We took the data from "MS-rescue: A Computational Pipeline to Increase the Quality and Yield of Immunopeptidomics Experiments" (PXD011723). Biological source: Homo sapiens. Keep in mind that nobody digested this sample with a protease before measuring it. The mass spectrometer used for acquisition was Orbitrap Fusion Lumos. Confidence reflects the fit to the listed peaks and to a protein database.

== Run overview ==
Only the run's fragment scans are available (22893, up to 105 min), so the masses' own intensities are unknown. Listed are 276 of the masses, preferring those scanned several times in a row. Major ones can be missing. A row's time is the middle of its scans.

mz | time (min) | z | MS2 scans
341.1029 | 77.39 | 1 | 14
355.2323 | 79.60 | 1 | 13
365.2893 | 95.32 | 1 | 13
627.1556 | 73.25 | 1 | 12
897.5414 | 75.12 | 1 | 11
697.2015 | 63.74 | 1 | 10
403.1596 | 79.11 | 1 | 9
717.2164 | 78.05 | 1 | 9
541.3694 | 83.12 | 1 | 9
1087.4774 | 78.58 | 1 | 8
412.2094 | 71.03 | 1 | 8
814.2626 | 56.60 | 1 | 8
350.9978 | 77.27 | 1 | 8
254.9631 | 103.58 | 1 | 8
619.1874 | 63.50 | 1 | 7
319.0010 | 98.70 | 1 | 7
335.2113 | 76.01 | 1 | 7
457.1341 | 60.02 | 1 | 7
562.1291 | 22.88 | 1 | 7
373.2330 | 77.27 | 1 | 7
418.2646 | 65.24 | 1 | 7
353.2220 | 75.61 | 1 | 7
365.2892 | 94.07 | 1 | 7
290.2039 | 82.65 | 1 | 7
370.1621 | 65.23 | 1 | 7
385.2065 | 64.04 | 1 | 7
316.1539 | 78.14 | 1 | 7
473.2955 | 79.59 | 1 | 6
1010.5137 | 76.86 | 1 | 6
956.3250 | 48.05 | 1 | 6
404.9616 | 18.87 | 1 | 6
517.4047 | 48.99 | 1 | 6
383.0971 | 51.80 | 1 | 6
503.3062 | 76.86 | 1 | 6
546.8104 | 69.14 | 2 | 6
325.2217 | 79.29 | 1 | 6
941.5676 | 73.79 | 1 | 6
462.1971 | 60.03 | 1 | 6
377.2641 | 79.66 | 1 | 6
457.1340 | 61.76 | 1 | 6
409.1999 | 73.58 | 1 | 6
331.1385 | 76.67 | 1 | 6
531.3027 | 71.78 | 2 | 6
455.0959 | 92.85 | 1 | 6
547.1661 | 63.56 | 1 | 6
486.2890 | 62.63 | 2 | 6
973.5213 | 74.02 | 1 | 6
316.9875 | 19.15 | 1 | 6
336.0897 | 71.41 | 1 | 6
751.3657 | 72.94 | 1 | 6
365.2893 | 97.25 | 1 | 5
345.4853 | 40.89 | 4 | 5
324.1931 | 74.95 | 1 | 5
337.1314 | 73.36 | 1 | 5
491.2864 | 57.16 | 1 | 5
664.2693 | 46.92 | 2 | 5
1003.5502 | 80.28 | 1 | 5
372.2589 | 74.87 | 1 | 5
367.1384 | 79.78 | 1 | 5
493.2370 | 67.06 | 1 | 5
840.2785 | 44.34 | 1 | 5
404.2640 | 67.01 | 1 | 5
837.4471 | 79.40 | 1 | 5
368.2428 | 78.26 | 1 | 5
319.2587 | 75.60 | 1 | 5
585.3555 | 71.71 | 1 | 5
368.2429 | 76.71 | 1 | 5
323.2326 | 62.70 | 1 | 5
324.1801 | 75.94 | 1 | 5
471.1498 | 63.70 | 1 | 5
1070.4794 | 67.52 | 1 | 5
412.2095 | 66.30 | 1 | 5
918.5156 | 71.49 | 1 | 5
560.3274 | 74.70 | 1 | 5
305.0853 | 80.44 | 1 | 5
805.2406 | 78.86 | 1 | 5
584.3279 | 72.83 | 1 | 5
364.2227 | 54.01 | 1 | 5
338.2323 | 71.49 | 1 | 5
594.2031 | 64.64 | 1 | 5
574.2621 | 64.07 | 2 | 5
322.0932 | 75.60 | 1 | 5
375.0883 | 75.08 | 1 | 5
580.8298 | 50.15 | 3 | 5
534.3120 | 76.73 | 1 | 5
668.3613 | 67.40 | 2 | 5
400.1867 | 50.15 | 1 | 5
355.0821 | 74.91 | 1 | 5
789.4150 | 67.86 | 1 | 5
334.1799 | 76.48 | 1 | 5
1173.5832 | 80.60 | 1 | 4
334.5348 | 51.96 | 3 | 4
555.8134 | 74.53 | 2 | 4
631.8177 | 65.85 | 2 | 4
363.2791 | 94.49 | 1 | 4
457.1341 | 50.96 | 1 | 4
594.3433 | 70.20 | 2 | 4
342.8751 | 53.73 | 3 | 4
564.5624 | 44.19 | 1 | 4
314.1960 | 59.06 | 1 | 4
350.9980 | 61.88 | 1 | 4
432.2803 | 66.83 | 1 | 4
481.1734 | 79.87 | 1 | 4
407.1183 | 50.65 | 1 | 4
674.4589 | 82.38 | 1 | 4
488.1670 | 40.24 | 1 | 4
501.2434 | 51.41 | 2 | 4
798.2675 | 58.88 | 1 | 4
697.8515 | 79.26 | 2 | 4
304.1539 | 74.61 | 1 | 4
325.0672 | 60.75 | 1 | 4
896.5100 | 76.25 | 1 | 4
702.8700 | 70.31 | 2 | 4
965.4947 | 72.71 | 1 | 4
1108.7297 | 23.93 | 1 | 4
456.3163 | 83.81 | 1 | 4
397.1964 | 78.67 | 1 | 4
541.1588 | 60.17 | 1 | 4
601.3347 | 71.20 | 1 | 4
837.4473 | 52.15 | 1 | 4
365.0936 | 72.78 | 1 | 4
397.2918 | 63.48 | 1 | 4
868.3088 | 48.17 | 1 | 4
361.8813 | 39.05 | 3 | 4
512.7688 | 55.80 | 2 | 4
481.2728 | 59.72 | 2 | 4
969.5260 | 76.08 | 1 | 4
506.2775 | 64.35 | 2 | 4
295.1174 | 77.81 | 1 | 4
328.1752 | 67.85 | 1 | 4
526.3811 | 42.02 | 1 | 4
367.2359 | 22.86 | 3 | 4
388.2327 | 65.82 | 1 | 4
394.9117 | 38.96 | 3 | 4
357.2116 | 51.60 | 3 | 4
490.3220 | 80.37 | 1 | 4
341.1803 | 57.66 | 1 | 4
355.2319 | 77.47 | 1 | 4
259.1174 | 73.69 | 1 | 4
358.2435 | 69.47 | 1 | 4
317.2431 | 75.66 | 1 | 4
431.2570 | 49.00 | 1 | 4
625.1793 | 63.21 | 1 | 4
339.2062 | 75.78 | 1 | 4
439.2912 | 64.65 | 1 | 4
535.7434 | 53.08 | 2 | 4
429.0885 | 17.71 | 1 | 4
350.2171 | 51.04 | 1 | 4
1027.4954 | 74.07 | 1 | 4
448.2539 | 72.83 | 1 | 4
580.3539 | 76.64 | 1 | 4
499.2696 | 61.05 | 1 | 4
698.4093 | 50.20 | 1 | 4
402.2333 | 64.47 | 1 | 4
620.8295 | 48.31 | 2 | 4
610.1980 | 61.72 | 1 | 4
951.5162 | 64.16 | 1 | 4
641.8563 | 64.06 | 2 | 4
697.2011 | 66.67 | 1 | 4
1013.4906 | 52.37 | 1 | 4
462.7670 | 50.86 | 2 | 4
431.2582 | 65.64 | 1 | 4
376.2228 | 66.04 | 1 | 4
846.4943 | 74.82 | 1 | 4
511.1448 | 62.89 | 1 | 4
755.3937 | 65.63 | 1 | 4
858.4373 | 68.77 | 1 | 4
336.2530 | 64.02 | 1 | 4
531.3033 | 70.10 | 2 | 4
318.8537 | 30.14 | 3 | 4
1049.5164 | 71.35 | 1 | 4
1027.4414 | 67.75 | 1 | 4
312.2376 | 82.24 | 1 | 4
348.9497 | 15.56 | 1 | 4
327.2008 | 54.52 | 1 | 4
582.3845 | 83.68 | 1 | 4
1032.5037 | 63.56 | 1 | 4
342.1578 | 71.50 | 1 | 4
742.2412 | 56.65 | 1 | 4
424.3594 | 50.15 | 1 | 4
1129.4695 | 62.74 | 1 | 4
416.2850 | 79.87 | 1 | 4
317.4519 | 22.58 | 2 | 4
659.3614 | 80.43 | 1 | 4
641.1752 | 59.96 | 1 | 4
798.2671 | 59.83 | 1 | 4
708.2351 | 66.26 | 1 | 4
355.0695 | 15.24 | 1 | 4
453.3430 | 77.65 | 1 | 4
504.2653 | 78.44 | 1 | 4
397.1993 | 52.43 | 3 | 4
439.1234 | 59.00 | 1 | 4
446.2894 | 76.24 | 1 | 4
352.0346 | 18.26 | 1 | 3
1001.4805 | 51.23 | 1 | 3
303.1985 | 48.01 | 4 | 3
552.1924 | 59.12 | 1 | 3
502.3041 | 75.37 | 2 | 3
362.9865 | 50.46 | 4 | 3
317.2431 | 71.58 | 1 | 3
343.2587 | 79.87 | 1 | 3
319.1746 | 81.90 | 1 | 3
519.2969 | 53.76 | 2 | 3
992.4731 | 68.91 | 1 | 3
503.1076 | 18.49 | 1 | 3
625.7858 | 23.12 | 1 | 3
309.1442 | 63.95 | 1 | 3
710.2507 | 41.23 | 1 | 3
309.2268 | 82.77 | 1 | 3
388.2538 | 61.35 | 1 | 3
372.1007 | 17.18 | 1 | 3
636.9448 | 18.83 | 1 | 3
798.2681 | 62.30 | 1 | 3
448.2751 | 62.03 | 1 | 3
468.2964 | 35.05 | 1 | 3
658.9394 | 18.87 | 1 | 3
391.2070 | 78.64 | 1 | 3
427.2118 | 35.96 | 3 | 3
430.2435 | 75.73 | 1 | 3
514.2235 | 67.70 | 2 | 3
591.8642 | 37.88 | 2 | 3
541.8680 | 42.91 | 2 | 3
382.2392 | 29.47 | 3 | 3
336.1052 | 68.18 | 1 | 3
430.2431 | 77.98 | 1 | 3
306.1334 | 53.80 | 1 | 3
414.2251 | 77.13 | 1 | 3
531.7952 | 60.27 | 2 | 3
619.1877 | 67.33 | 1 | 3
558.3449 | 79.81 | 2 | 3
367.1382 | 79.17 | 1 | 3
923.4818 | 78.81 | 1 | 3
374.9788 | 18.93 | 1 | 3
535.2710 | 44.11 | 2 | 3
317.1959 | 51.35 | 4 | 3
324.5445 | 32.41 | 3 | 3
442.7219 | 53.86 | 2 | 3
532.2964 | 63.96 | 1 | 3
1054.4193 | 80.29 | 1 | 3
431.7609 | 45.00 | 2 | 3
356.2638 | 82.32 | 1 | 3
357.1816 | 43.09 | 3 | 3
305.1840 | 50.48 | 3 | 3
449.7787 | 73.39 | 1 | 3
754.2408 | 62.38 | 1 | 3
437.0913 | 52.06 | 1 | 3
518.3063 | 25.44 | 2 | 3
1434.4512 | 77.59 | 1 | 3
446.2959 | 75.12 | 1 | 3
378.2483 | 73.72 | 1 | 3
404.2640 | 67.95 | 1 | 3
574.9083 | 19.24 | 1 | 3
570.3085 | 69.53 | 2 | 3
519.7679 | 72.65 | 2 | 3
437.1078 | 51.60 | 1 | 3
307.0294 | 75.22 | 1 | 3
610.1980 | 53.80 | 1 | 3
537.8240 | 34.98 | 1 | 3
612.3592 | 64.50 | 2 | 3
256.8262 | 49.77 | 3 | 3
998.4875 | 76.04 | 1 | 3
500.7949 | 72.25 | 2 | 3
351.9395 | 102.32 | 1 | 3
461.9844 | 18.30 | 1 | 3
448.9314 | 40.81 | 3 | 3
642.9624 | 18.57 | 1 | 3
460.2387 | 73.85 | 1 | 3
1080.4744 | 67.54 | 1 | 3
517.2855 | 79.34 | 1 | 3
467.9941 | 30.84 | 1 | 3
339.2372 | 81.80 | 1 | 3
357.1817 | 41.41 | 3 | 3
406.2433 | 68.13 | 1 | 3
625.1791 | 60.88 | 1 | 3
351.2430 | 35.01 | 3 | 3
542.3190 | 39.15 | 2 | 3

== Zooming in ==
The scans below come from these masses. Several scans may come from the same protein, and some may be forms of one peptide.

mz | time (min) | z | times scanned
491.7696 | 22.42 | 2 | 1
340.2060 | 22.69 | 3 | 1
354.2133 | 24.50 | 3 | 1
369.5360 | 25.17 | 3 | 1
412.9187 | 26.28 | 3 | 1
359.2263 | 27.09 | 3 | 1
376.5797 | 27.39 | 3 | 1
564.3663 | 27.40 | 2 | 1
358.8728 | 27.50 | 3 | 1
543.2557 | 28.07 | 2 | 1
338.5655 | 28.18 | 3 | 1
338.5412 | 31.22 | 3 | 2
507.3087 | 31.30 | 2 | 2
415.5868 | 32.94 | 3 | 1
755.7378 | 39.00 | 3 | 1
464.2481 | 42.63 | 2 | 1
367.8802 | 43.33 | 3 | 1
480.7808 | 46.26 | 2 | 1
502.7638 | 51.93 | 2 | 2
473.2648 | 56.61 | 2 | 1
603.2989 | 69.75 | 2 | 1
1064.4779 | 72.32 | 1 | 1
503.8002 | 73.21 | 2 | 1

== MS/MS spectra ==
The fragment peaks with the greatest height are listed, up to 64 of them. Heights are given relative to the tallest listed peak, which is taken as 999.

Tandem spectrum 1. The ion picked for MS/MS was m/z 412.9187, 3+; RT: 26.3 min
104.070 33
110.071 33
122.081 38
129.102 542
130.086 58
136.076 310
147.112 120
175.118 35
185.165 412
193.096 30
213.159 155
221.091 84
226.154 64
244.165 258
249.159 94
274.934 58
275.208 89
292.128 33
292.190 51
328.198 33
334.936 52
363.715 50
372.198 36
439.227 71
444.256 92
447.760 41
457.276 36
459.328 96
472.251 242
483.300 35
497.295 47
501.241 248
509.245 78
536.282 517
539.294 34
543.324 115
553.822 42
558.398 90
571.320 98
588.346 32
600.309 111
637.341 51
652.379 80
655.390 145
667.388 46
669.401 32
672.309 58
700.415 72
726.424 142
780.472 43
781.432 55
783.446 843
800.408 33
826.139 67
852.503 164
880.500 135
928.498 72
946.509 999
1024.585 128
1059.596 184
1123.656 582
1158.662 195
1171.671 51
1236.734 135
Peaks accounted for:
y1 147.112
y2 244.165
y4 457.276
y9 1024.585
y10 1123.656
b2 213.159
b6 652.379
b7 780.472
b8²⁺ 447.760
b9²⁺ 497.295
y1-H2O 129.102
y1-NH3 130.086
y2-H2O 226.154
y10-NH3²⁺ 553.822
a2 185.165
precursor 1236.734
Peptide: IVRPADKNVPK (prob. 99%)

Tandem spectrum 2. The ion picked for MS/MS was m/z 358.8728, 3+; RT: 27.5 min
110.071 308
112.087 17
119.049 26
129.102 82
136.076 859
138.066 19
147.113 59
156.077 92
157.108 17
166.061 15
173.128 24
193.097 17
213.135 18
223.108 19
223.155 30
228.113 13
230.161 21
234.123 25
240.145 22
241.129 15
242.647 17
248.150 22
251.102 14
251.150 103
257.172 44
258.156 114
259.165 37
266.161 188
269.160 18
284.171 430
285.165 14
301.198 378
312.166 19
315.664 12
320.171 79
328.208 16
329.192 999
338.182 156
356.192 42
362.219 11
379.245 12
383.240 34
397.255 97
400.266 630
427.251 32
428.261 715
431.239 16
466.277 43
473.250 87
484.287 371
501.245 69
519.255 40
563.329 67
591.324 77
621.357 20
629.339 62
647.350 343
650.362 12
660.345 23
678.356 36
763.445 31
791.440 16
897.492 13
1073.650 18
Peaks accounted for:
y1 147.113
y2 284.171
y3 397.255
y4 484.287
y4²⁺ 242.647
y5 647.350
b2 258.156
b3 329.192
b4 428.261
b5 591.324
b6 678.356
b7 791.440
y1-H2O 129.102
y2-H2O 266.161
y3-H2O 379.245
y4-H2O 466.277
y5-H2O 629.339
y5-NH3²⁺ 315.664
b2-H2O 240.145
b2-NH3 241.129
b3-NH3 312.166
b6-H2O 660.345
a2 230.161
a3 301.198
a4 400.266
a5 563.329
a6 650.362
a7 763.445
internal YS-CO 223.108
internal LH-CO 223.155
internal YS 251.102
internal LH 251.150
internal SLH-H2O 320.171
internal SLH 338.182
internal YSLH 501.245
imm(H) 110.071
imm(R-NH3) 112.087
imm(Y) 136.076
Peptide: RTAVYSLHK (prob. 99%)

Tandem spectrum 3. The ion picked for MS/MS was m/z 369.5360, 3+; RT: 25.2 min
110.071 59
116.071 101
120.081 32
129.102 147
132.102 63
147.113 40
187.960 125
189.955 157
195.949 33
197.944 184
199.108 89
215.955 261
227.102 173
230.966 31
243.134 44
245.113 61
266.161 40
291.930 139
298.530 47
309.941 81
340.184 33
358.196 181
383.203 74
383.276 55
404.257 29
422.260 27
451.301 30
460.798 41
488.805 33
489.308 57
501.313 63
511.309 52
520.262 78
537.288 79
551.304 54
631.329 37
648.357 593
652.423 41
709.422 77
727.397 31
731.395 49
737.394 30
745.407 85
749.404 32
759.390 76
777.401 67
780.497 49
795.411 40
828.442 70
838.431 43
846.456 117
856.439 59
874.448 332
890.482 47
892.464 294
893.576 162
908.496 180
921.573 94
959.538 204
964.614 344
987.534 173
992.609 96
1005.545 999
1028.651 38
Peaks accounted for:
y1 132.102
y3 358.196
y7 908.496
y8 1005.545
b2 199.108
b6 749.404
b7 846.456
y2-H2O 243.134
y3-H2O 340.184
y7-H2O 890.482
y8-H2O 987.534
b6-H2O 731.395
b7-H2O 828.442
internal PER 383.203
internal RHK 422.260
internal PERH 520.262
internal ERHK 551.304
internal PERHK 648.357
internal PERHKP 745.407
imm(H) 110.071
Peptide: TPERHKPEL (prob. 99%)

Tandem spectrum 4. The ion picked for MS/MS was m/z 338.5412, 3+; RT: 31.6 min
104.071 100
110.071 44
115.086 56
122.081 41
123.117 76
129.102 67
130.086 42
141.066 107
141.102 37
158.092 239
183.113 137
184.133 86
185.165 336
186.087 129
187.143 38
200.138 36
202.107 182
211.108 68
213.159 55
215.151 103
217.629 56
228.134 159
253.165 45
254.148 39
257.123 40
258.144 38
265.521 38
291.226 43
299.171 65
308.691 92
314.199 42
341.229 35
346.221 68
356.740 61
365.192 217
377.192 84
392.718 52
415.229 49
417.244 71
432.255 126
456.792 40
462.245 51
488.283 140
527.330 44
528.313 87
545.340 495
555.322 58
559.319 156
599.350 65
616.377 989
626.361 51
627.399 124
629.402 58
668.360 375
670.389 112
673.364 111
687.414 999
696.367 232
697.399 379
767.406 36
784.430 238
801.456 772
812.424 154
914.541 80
Peaks accounted for:
y3 432.255
y4 545.340
y5 616.377
y5²⁺ 308.691
y6 687.414
y7 801.456
y8 914.541
b2 213.159
y1-H2O 129.102
y1-NH3 130.086
y2-H2O 258.144
y3-NH3 415.229
y4-H2O 527.330
y4-NH3 528.313
y5-NH3 599.350
y6-NH3 670.389
y7-NH3 784.430
y7-NH3²⁺ 392.718
a2 185.165
internal NA-CO 158.092
internal NA 186.087
internal LN-CO 200.138
internal LN 228.134
internal NAA 257.123
internal LNA 299.171
internal ALR 341.229
Peptide: VLNAALREK (prob. 99%)

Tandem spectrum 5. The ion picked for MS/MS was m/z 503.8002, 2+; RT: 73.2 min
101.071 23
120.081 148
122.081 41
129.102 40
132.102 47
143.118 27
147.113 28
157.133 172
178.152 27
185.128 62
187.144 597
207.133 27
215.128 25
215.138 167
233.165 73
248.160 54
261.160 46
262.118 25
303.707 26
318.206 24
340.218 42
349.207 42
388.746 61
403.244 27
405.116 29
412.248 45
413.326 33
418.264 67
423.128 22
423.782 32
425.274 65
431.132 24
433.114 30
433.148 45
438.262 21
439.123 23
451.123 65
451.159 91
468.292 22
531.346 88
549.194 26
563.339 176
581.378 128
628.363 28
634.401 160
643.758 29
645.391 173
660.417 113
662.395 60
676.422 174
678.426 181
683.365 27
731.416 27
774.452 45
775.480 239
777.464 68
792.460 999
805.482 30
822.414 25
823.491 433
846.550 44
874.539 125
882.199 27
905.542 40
Peaks accounted for:
y1 147.113
y2 248.160
y4 418.264
y5 531.346
y6 645.391
y7 792.460
y8 905.542
b2 215.138
y1-H2O 129.102
y6-NH3 628.363
y7-H2O 774.452
a2 187.144
internal LF-CO 233.165
internal LF 261.160
internal FN 262.118
imm(F) 120.081
Peptide: TLFNLGLTK (prob. 99%)

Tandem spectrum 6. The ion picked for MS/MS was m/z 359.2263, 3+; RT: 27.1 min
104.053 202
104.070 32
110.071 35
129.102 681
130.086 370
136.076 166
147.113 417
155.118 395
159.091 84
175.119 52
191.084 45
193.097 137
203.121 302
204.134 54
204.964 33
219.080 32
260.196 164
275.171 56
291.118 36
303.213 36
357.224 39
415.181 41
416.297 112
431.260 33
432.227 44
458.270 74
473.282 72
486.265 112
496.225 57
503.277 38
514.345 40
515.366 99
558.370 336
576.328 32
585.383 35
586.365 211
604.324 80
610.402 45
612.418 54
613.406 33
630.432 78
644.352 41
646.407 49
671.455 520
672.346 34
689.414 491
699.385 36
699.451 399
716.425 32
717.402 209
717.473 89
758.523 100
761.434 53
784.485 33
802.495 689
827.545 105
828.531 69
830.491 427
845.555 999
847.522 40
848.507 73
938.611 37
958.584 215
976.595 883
Peaks accounted for:
y1 147.113
y2 260.196
y5 630.432
y6 758.523
y7 845.555
y8 976.595
y1-H2O 129.102
y1-NH3 130.086
y5-H2O 612.418
y5-NH3 613.406
y7-H2O 827.545
y7-NH3 828.531
y8-H2O 958.584
a2 203.121
internal SKRT 473.282
internal MSKR 503.277
imm(M) 104.053
Peptide: VMSKRTILK (prob. 99%)

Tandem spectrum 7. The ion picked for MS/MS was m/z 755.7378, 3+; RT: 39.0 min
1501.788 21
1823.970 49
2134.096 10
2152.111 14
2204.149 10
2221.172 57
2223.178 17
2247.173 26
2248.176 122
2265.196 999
Peaks accounted for:
y12 1501.788
b16 1823.970
b18 2134.096
precursor 2265.196
Peptide: PAPRRGEPHVTRRTPDYFL (prob. 60%)

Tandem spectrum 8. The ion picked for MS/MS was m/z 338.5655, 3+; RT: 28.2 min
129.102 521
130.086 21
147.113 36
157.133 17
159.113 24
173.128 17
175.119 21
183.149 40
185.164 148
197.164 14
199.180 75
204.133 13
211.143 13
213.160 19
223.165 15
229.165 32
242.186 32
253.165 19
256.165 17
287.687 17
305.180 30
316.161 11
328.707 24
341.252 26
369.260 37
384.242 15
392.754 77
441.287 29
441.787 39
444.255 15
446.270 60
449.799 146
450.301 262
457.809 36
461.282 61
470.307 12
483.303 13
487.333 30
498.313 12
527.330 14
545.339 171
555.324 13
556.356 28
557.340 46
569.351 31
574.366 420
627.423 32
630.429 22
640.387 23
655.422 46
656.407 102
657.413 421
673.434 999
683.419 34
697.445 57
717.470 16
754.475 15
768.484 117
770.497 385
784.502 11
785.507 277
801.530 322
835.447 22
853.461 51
Peaks accounted for:
y1 147.113
y2 204.133
y3 305.180
y4 461.282
y5 574.366
y5²⁺ 287.687
y6 673.434
y7 801.530
y8²⁺ 457.809
b2 213.160
b3 341.252
y1-H2O 129.102
y1-NH3 130.086
y4-NH3 444.255
y5-H2O 556.356
y5-NH3 557.340
y6-H2O 655.422
y6-NH3 656.407
y6-NH3²⁺ 328.707
y7-NH3 784.502
y7-NH3²⁺ 392.754
a2 185.164
internal LK 242.186
internal VIR 369.260
internal VIRT 470.307
Peptide: VLKVIRTGK (prob. 99%)

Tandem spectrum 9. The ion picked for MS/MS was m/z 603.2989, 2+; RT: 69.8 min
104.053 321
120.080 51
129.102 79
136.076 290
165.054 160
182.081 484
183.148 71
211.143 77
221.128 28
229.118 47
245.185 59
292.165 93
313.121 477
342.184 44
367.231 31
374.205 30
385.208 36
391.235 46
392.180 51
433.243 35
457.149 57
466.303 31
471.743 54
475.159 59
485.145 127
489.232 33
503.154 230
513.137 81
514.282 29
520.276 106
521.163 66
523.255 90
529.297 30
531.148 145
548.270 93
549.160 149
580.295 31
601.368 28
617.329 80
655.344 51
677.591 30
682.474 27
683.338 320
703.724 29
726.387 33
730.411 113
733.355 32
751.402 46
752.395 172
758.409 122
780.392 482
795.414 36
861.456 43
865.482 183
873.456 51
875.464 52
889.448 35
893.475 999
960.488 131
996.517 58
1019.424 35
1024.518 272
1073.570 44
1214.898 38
Peaks accounted for:
y1 182.081
y2 313.121
y4 523.255
b2 292.165
b3 391.235
b4 520.276
b5 683.338
b6 780.392
b7 893.475
b8 1024.518
b3-NH3 374.205
b7-H2O 875.464
a5 655.344
a6 752.395
a7 865.482
a8 996.517
internal PI-CO 183.148
internal PI 211.143
internal VE 229.118
internal PIM 342.184
internal VEY 392.180
internal VEYP 489.232
imm(M) 104.053
imm(Y) 136.076
Peptide: YKVEYPIMY (prob. 99%)

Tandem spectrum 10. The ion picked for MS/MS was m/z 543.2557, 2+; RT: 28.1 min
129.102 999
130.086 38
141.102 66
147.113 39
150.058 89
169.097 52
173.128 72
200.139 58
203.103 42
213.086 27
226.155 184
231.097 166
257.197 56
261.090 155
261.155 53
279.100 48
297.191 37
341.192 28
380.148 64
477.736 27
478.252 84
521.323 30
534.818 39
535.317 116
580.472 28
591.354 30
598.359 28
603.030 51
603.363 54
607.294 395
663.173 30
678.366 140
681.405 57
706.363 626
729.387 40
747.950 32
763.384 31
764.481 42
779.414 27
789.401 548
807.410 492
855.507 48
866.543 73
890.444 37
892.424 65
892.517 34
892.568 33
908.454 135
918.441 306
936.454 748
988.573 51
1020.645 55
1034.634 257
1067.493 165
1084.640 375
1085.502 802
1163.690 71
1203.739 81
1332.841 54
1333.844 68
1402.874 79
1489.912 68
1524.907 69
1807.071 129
Peaks accounted for:
y1 150.058
y2 279.100
y3 380.148
b3 341.192
b4 478.252
b5 607.294
b6 706.363
b7 807.410
b8 936.454
y2-H2O 261.090
b7-H2O 789.401
b8-H2O 918.441
a6 678.366
a7 779.414
a8 908.454
precursor 1085.502
Peptide: SPRHEVTEM (prob. 99%)

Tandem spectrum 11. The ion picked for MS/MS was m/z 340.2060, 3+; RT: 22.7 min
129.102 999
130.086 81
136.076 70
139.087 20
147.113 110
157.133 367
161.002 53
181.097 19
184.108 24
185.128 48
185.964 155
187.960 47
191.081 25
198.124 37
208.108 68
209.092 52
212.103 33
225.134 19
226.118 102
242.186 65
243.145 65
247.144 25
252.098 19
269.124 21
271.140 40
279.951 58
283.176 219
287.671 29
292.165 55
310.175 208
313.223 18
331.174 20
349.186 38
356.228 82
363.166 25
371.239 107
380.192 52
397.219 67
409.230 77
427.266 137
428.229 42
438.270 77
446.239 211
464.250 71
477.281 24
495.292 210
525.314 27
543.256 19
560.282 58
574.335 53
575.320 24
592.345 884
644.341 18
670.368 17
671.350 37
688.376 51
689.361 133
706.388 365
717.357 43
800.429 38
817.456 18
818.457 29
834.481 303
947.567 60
Peaks accounted for:
y1 147.113
y2 310.175
y3 438.270
y4 495.292
y5 592.345
y6 706.388
y7 834.481
y8 947.567
b2 185.128
b3 313.223
b4 427.266
y1-H2O 129.102
y1-NH3 130.086
y2-H2O 292.165
y4-H2O 477.281
y5-NH3 575.320
y6-NH3 689.361
y7-NH3 817.456
y7-NH3²⁺ 409.230
a2 157.133
internal NP-CO 184.108
internal NP 212.103
internal LK 242.186
internal KN 243.145
internal NPG 269.124
internal PGK 283.176
internal GKY 349.186
internal LKN 356.228
internal KNPG 397.219
internal PGKY 446.239
imm(Y) 136.076
Peptide: ALKNPGKYK (prob. 99%)

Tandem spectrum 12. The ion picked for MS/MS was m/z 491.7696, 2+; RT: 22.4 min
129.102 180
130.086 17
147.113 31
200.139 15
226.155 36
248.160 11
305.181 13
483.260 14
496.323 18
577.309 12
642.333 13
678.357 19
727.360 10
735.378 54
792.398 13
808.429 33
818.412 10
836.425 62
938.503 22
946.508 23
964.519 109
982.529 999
Peaks accounted for:
y1 147.113
y2 248.160
y3 305.181
y7 727.360
b5 577.309
b6 678.357
b7 735.378
b8 836.425
y1-H2O 129.102
y1-NH3 130.086
b8-H2O 818.412
a8 808.429
precursor-NH3²⁺ 483.260
precursor 982.529
Peptide: RVYGTTGTK (prob. 99%)

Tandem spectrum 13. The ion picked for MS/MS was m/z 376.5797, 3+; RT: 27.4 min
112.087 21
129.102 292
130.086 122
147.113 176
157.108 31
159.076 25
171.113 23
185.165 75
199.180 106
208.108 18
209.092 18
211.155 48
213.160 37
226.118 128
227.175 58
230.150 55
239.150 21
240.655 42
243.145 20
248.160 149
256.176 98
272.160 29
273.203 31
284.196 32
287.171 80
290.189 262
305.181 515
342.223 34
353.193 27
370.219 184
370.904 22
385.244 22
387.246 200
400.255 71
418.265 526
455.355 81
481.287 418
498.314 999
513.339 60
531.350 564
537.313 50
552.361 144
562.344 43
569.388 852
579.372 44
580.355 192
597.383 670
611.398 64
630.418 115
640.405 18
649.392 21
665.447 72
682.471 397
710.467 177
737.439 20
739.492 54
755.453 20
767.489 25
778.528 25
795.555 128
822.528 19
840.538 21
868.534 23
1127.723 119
Peaks accounted for:
y1 147.113
y2 248.160
y3 305.181
y4 418.265
y5 531.350
y6 630.418
b2 256.176
b3 370.219
b4 498.314
b5 597.383
b6 710.467
y1-H2O 129.102
y1-NH3 130.086
y2-H2O 230.150
y3-H2O 287.171
y4-H2O 400.255
y5-H2O 513.339
b2-NH3 239.150
b3-NH3 353.193
b4-NH3 481.287
b4-H2O²⁺ 240.655
b5-H2O 579.372
b5-NH3 580.355
b5-H2O²⁺ 290.189
a3 342.223
a5 569.388
a6 682.471
precursor-NH3³⁺ 370.904
precursor 1127.723
internal GT 159.076
internal IG 171.113
internal VI-CO 185.165
internal II-CO 199.180
internal VI 213.160
internal II 227.175
internal NK 243.145
internal IGT 272.160
internal IIG 284.196
internal IIGT 385.244
imm(R-NH3) 112.087
Peptide: RVNKVIIGTK (prob. 99%)

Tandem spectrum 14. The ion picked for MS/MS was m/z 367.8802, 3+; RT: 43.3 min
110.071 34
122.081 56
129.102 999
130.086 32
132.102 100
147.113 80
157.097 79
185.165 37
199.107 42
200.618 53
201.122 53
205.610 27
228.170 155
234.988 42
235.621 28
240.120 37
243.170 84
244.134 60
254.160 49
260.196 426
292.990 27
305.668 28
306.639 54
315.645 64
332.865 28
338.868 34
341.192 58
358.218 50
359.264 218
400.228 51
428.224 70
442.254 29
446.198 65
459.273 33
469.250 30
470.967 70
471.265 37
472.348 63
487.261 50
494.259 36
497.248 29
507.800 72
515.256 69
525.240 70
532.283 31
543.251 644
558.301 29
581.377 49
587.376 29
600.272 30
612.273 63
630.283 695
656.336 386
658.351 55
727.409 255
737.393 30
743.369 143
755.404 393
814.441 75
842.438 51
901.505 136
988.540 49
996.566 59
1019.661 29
Peaks accounted for:
y1 132.102
y2 260.196
y3 359.264
y4 472.348
y5 587.376
y8²⁺ 459.273
y9²⁺ 507.800
y9³⁺ 338.868
b3 341.192
b4 428.224
b5 515.256
b6 630.283
b6²⁺ 315.645
b7 743.369
b8 842.438
y2-NH3 243.170
b4-H2O²⁺ 205.610
b5-H2O 497.248
b6-H2O 612.273
b6-H2O²⁺ 306.639
a2 157.097
a4 400.228
a5 487.261
a8 814.441
internal RSSD 446.198
internal PRSSD 543.251
internal PRSSDL 656.336
Peptide: SPRSSDLVKL (prob. 99%)

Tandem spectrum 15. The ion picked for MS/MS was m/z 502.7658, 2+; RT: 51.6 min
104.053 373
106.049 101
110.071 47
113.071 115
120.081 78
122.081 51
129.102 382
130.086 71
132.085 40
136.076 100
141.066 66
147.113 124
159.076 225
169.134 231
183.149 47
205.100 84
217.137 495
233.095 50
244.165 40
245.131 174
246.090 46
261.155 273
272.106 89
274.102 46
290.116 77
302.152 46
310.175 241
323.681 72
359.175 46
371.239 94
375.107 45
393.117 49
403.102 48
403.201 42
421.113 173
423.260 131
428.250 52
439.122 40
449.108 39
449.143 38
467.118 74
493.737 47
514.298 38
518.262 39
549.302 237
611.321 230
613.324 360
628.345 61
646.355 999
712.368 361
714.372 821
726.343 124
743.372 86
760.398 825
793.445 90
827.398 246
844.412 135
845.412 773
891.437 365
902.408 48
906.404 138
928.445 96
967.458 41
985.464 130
Peaks accounted for:
y1 147.113
y5 549.302
y6 646.355
y6²⁺ 323.681
y7 760.398
y8 891.437
b2 245.131
b3 359.175
y1-H2O 129.102
y1-NH3 130.086
y6-H2O 628.345
y7-NH3 743.372
a2 217.137
internal PFG 302.152
imm(M) 104.053
imm(F) 120.081
Peptide: IMNPPFGTK (prob. 99%)
Looks chimeric with: GTMTGMLYK (2+), giving b2 159.076, b3 290.116, y2 310.175, y3 423.260, y5 611.321, y6 712.368

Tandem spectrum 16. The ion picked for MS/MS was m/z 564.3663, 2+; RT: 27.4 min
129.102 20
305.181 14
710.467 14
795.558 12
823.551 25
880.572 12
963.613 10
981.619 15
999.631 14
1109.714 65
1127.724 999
Peaks accounted for:
y3 305.181
b6 710.467
b7 823.551
b8 880.572
b9 981.619
y1-H2O 129.102
b9-H2O 963.613
a7 795.558
precursor 1127.724
Peptide: RVNKVIIGTK (prob. 90%)

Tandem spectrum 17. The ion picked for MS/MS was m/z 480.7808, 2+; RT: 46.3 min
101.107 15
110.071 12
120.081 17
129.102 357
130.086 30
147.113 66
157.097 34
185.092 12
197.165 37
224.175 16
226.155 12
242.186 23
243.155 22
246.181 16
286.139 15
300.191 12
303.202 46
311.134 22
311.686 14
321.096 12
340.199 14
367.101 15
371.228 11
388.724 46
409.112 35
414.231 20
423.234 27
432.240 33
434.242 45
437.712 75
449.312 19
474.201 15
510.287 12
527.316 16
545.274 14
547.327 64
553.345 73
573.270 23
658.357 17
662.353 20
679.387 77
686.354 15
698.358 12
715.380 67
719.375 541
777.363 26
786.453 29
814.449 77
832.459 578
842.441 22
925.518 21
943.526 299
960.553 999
Peaks accounted for:
y1 147.113
y2 246.181
y3 303.202
y4 434.242
y5 547.327
y6 662.353
y7 719.375
y8 832.459
b2 242.186
b4 414.231
b5 527.316
b6 658.357
b7 715.380
b8 814.449
y1-H2O 129.102
y1-NH3 130.086
b2-H2O 224.175
b5-NH3 510.287
b7-NH3 698.358
a1 101.107
a8 786.453
precursor 960.553
internal GV 157.097
internal LGD 286.139
Peptide: KLGDIMGVK (prob. 99%)

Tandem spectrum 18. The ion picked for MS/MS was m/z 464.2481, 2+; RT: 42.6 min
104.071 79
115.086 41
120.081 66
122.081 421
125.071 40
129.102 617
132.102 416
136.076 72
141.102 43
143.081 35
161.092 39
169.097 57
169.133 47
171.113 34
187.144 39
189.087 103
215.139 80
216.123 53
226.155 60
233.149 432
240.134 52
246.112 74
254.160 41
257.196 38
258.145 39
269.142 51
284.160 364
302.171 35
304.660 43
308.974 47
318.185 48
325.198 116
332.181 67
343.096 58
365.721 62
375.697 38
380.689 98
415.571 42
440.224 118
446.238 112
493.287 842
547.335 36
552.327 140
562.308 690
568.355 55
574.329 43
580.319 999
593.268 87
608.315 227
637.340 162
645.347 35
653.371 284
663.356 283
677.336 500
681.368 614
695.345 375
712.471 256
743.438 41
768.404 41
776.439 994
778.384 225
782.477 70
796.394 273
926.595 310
Peaks accounted for:
y1 132.102
y2 233.149
b4 440.224
b5²⁺ 269.142
b6 608.315
b6²⁺ 304.660
b7 695.345
b8 796.394
y2-H2O 215.139
y3-H2O 302.171
b7-H2O 677.336
b8-H2O 778.384
a6 580.319
a8 768.404
internal APA 240.134
internal PRA 325.198
internal PRAPA 493.287
Peptide: DPRAPASTL (prob. 99%)

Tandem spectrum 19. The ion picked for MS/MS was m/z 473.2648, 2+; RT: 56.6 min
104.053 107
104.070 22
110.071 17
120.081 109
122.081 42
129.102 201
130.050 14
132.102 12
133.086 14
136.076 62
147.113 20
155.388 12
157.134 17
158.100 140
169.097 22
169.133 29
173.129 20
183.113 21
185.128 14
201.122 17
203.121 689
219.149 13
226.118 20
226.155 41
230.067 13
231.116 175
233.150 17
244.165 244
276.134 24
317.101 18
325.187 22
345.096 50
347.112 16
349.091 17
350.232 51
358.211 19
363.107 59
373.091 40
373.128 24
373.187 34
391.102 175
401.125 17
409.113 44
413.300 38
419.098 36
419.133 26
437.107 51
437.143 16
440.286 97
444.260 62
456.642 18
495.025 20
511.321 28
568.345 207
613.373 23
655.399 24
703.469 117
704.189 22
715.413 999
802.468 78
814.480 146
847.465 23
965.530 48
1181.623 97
Peaks accounted for:
y1 147.113
y2 244.165
y4 440.286
y5 511.321
y6 568.345
y7 715.413
y7²⁺ 358.211
y8 814.480
b2 231.116
y1-H2O 129.102
y2-H2O 226.155
a2 203.121
internal AP 169.097
internal GAP 226.118
internal FGA 276.134
internal GAPV 325.187
internal FGAP 373.187
imm(M) 104.053
imm(F) 120.081
Peptide: MVFGAPVPK (prob. 99%)

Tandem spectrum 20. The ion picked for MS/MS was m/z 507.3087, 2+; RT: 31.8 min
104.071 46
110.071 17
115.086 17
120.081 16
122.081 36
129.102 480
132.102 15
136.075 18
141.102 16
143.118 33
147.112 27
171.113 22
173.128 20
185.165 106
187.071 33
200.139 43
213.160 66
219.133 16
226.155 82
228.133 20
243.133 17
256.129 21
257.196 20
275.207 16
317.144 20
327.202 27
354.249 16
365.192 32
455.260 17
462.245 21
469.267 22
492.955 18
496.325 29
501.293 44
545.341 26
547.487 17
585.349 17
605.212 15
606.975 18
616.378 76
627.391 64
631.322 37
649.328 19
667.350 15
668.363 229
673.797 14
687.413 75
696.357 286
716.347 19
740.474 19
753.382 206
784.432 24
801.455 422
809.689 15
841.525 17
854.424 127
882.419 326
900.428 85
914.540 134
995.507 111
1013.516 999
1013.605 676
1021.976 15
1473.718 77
The same neutral mass as scan 4, in a different charge state and at about the same time. Shared peaks include that scan's b2, y4, y5, y6, y7 and y8.
Peaks accounted for:
y1 147.112
y4 545.341
y5 616.378
y6 687.413
y7 801.455
y8 914.540
b2 213.160
b3 327.202
y1-H2O 129.102
y7-NH3 784.432
a2 185.165
precursor 1013.605
Peptide: VLNAALREK (prob. 99%)

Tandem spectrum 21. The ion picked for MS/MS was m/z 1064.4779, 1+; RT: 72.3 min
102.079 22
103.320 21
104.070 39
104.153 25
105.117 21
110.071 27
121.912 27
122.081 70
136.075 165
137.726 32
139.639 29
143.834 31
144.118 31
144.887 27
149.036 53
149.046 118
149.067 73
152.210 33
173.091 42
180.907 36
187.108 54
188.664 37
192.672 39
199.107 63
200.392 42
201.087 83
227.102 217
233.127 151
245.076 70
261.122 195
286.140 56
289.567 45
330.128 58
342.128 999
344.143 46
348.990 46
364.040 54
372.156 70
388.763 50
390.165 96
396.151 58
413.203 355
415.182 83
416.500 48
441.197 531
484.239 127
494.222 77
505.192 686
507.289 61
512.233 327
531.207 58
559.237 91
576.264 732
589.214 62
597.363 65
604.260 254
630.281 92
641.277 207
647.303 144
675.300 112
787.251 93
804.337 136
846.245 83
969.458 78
Peaks accounted for:
b2 261.122
b3 390.165
b4 505.192
b5 604.260
b6 675.300
b7 804.337
a2 233.127
a5 576.264
a6 647.303
internal DVA 286.140
internal AEE 330.128
internal PED 342.128
internal EDV 344.143
internal EDVA 415.182
internal PEDV 441.197
internal PEDVA 512.233
internal PEDVAE 641.277
imm(Y) 136.075
Peptide: YPEDVAEEL (prob. 95%)

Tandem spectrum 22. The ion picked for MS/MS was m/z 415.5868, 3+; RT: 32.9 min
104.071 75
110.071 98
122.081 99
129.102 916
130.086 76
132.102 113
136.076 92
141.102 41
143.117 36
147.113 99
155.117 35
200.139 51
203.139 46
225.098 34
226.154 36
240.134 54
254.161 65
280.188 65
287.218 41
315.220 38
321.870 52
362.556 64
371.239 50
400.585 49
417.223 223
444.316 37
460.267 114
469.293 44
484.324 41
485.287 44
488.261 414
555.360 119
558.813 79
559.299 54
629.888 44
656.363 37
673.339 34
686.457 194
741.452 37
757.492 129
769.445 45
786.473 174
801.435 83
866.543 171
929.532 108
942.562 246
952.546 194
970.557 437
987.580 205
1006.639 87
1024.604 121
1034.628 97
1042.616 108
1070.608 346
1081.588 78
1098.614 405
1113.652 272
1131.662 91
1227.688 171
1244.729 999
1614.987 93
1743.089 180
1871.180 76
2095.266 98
Peaks accounted for:
y1 132.102
y2 203.139
y4 444.316
y6²⁺ 315.220
y7 686.457
y8 757.492
b2 254.161
b3 417.223
b4 488.261
b5 559.299
b7 673.339
b8 801.435
b9 929.532
b10 1042.616
b11 1113.652
b10-H2O 1024.604
a4 460.267
internal GGKK 371.239
imm(Y) 136.076
Peptide: RPYAAGGKKLAL (prob. 99%)

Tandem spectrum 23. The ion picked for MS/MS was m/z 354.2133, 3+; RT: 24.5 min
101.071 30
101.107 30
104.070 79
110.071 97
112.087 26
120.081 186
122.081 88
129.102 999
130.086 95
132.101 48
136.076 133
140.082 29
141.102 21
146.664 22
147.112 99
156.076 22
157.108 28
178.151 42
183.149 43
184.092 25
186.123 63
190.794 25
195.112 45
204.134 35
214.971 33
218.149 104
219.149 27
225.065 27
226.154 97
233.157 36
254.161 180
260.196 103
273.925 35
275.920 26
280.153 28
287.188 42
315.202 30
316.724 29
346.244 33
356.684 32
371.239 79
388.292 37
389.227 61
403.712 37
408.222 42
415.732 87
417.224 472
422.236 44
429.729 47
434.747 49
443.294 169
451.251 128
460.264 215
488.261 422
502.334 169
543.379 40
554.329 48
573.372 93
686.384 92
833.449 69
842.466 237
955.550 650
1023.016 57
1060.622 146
Against scan 22, the neutral mass is about 184.12 Da lighter. Shared peaks include scan 22's b2, b3, b4 and y1. Moved by the same mass: that scan's y4 to 260.196 (y2 here), y7 to 502.334 (y5 here), y8 to 573.372 (y6 here).
Peaks accounted for:
y1 132.101
y2 260.196
y3 388.292
y5 502.334
y6 573.372
y6²⁺ 287.188
b2 254.161
b3 417.224
b4 488.261
b5²⁺ 280.153
a3 389.227
a4 460.264
precursor 1060.622
internal GGKK 371.239
imm(K) 101.107
imm(R-NH3) 112.087
imm(Y) 136.076
Peptide: RPYAAGGKKL (prob. 99%)

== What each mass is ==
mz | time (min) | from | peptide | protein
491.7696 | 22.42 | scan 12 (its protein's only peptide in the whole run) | RVYGTTGTK | FIP1L1 (rests on one peptide)
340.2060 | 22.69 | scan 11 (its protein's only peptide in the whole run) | ALKNPGKYK | ESD (rests on one peptide)
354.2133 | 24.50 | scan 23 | RPYAAGGKKL | CCSER2
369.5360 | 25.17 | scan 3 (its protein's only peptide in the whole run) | TPERHKPEL | HAUS6 (rests on one peptide)
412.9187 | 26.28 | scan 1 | IVRPADKNVPK | ARID4B
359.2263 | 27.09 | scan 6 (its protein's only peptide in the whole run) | VMSKRTILK | MRPL42 (rests on one peptide)
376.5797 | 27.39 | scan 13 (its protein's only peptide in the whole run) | RVNKVIIGTK | EIF2B2 (rests on one peptide)
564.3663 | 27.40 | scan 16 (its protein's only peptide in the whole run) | RVNKVIIGTK | EIF2B2 (rests on one peptide)
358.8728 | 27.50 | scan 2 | RTAVYSLHK | METTL5
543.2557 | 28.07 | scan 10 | SPRHEVTEM | TRBV12-3 (or a close relative)
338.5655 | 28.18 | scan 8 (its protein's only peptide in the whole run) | VLKVIRTGK | NSA2 (rests on one peptide)
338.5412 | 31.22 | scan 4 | VLNAALREK | PPP1R35
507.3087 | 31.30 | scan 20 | VLNAALREK | PPP1R35
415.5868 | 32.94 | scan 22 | RPYAAGGKKLAL | CCSER2
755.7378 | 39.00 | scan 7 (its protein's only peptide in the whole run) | PAPRRGEPHVTRRTPDYFL (uncertain) | PPP2CA (or a close relative), if the peptide is right (rests on one peptide)
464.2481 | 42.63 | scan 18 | DPRAPASTL | FBXW11
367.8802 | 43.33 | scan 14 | SPRSSDLVKL | INTS7
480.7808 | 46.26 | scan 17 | KLGDIMGVK | DHX38
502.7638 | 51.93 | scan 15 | IMNPPFGTK | METTL5
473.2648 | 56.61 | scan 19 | MVFGAPVPK | SMCHD1
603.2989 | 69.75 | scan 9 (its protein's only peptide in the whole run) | YKVEYPIMY | MGST3 (rests on one peptide)
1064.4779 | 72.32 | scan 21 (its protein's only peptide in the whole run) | YPEDVAEEL | EZR (rests on one peptide)
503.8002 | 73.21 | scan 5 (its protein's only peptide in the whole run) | TLFNLGLTK | CCDC138 (rests on one peptide)

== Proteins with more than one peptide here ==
- Scans 2 and 15: 2 peptides of rRNA N(6)-adenosine-methyltransferase METTL5 (METTL5, Q9NRN9). These scans cover residues 124-132 and 150-158 of its 209 residues.
- Scans 22 and 23: 2 peptides of Serine-rich coiled-coil domain-containing protein 2 (CCSER2, Q9H7U1). These scans cover residues 292-303 of its 834 residues.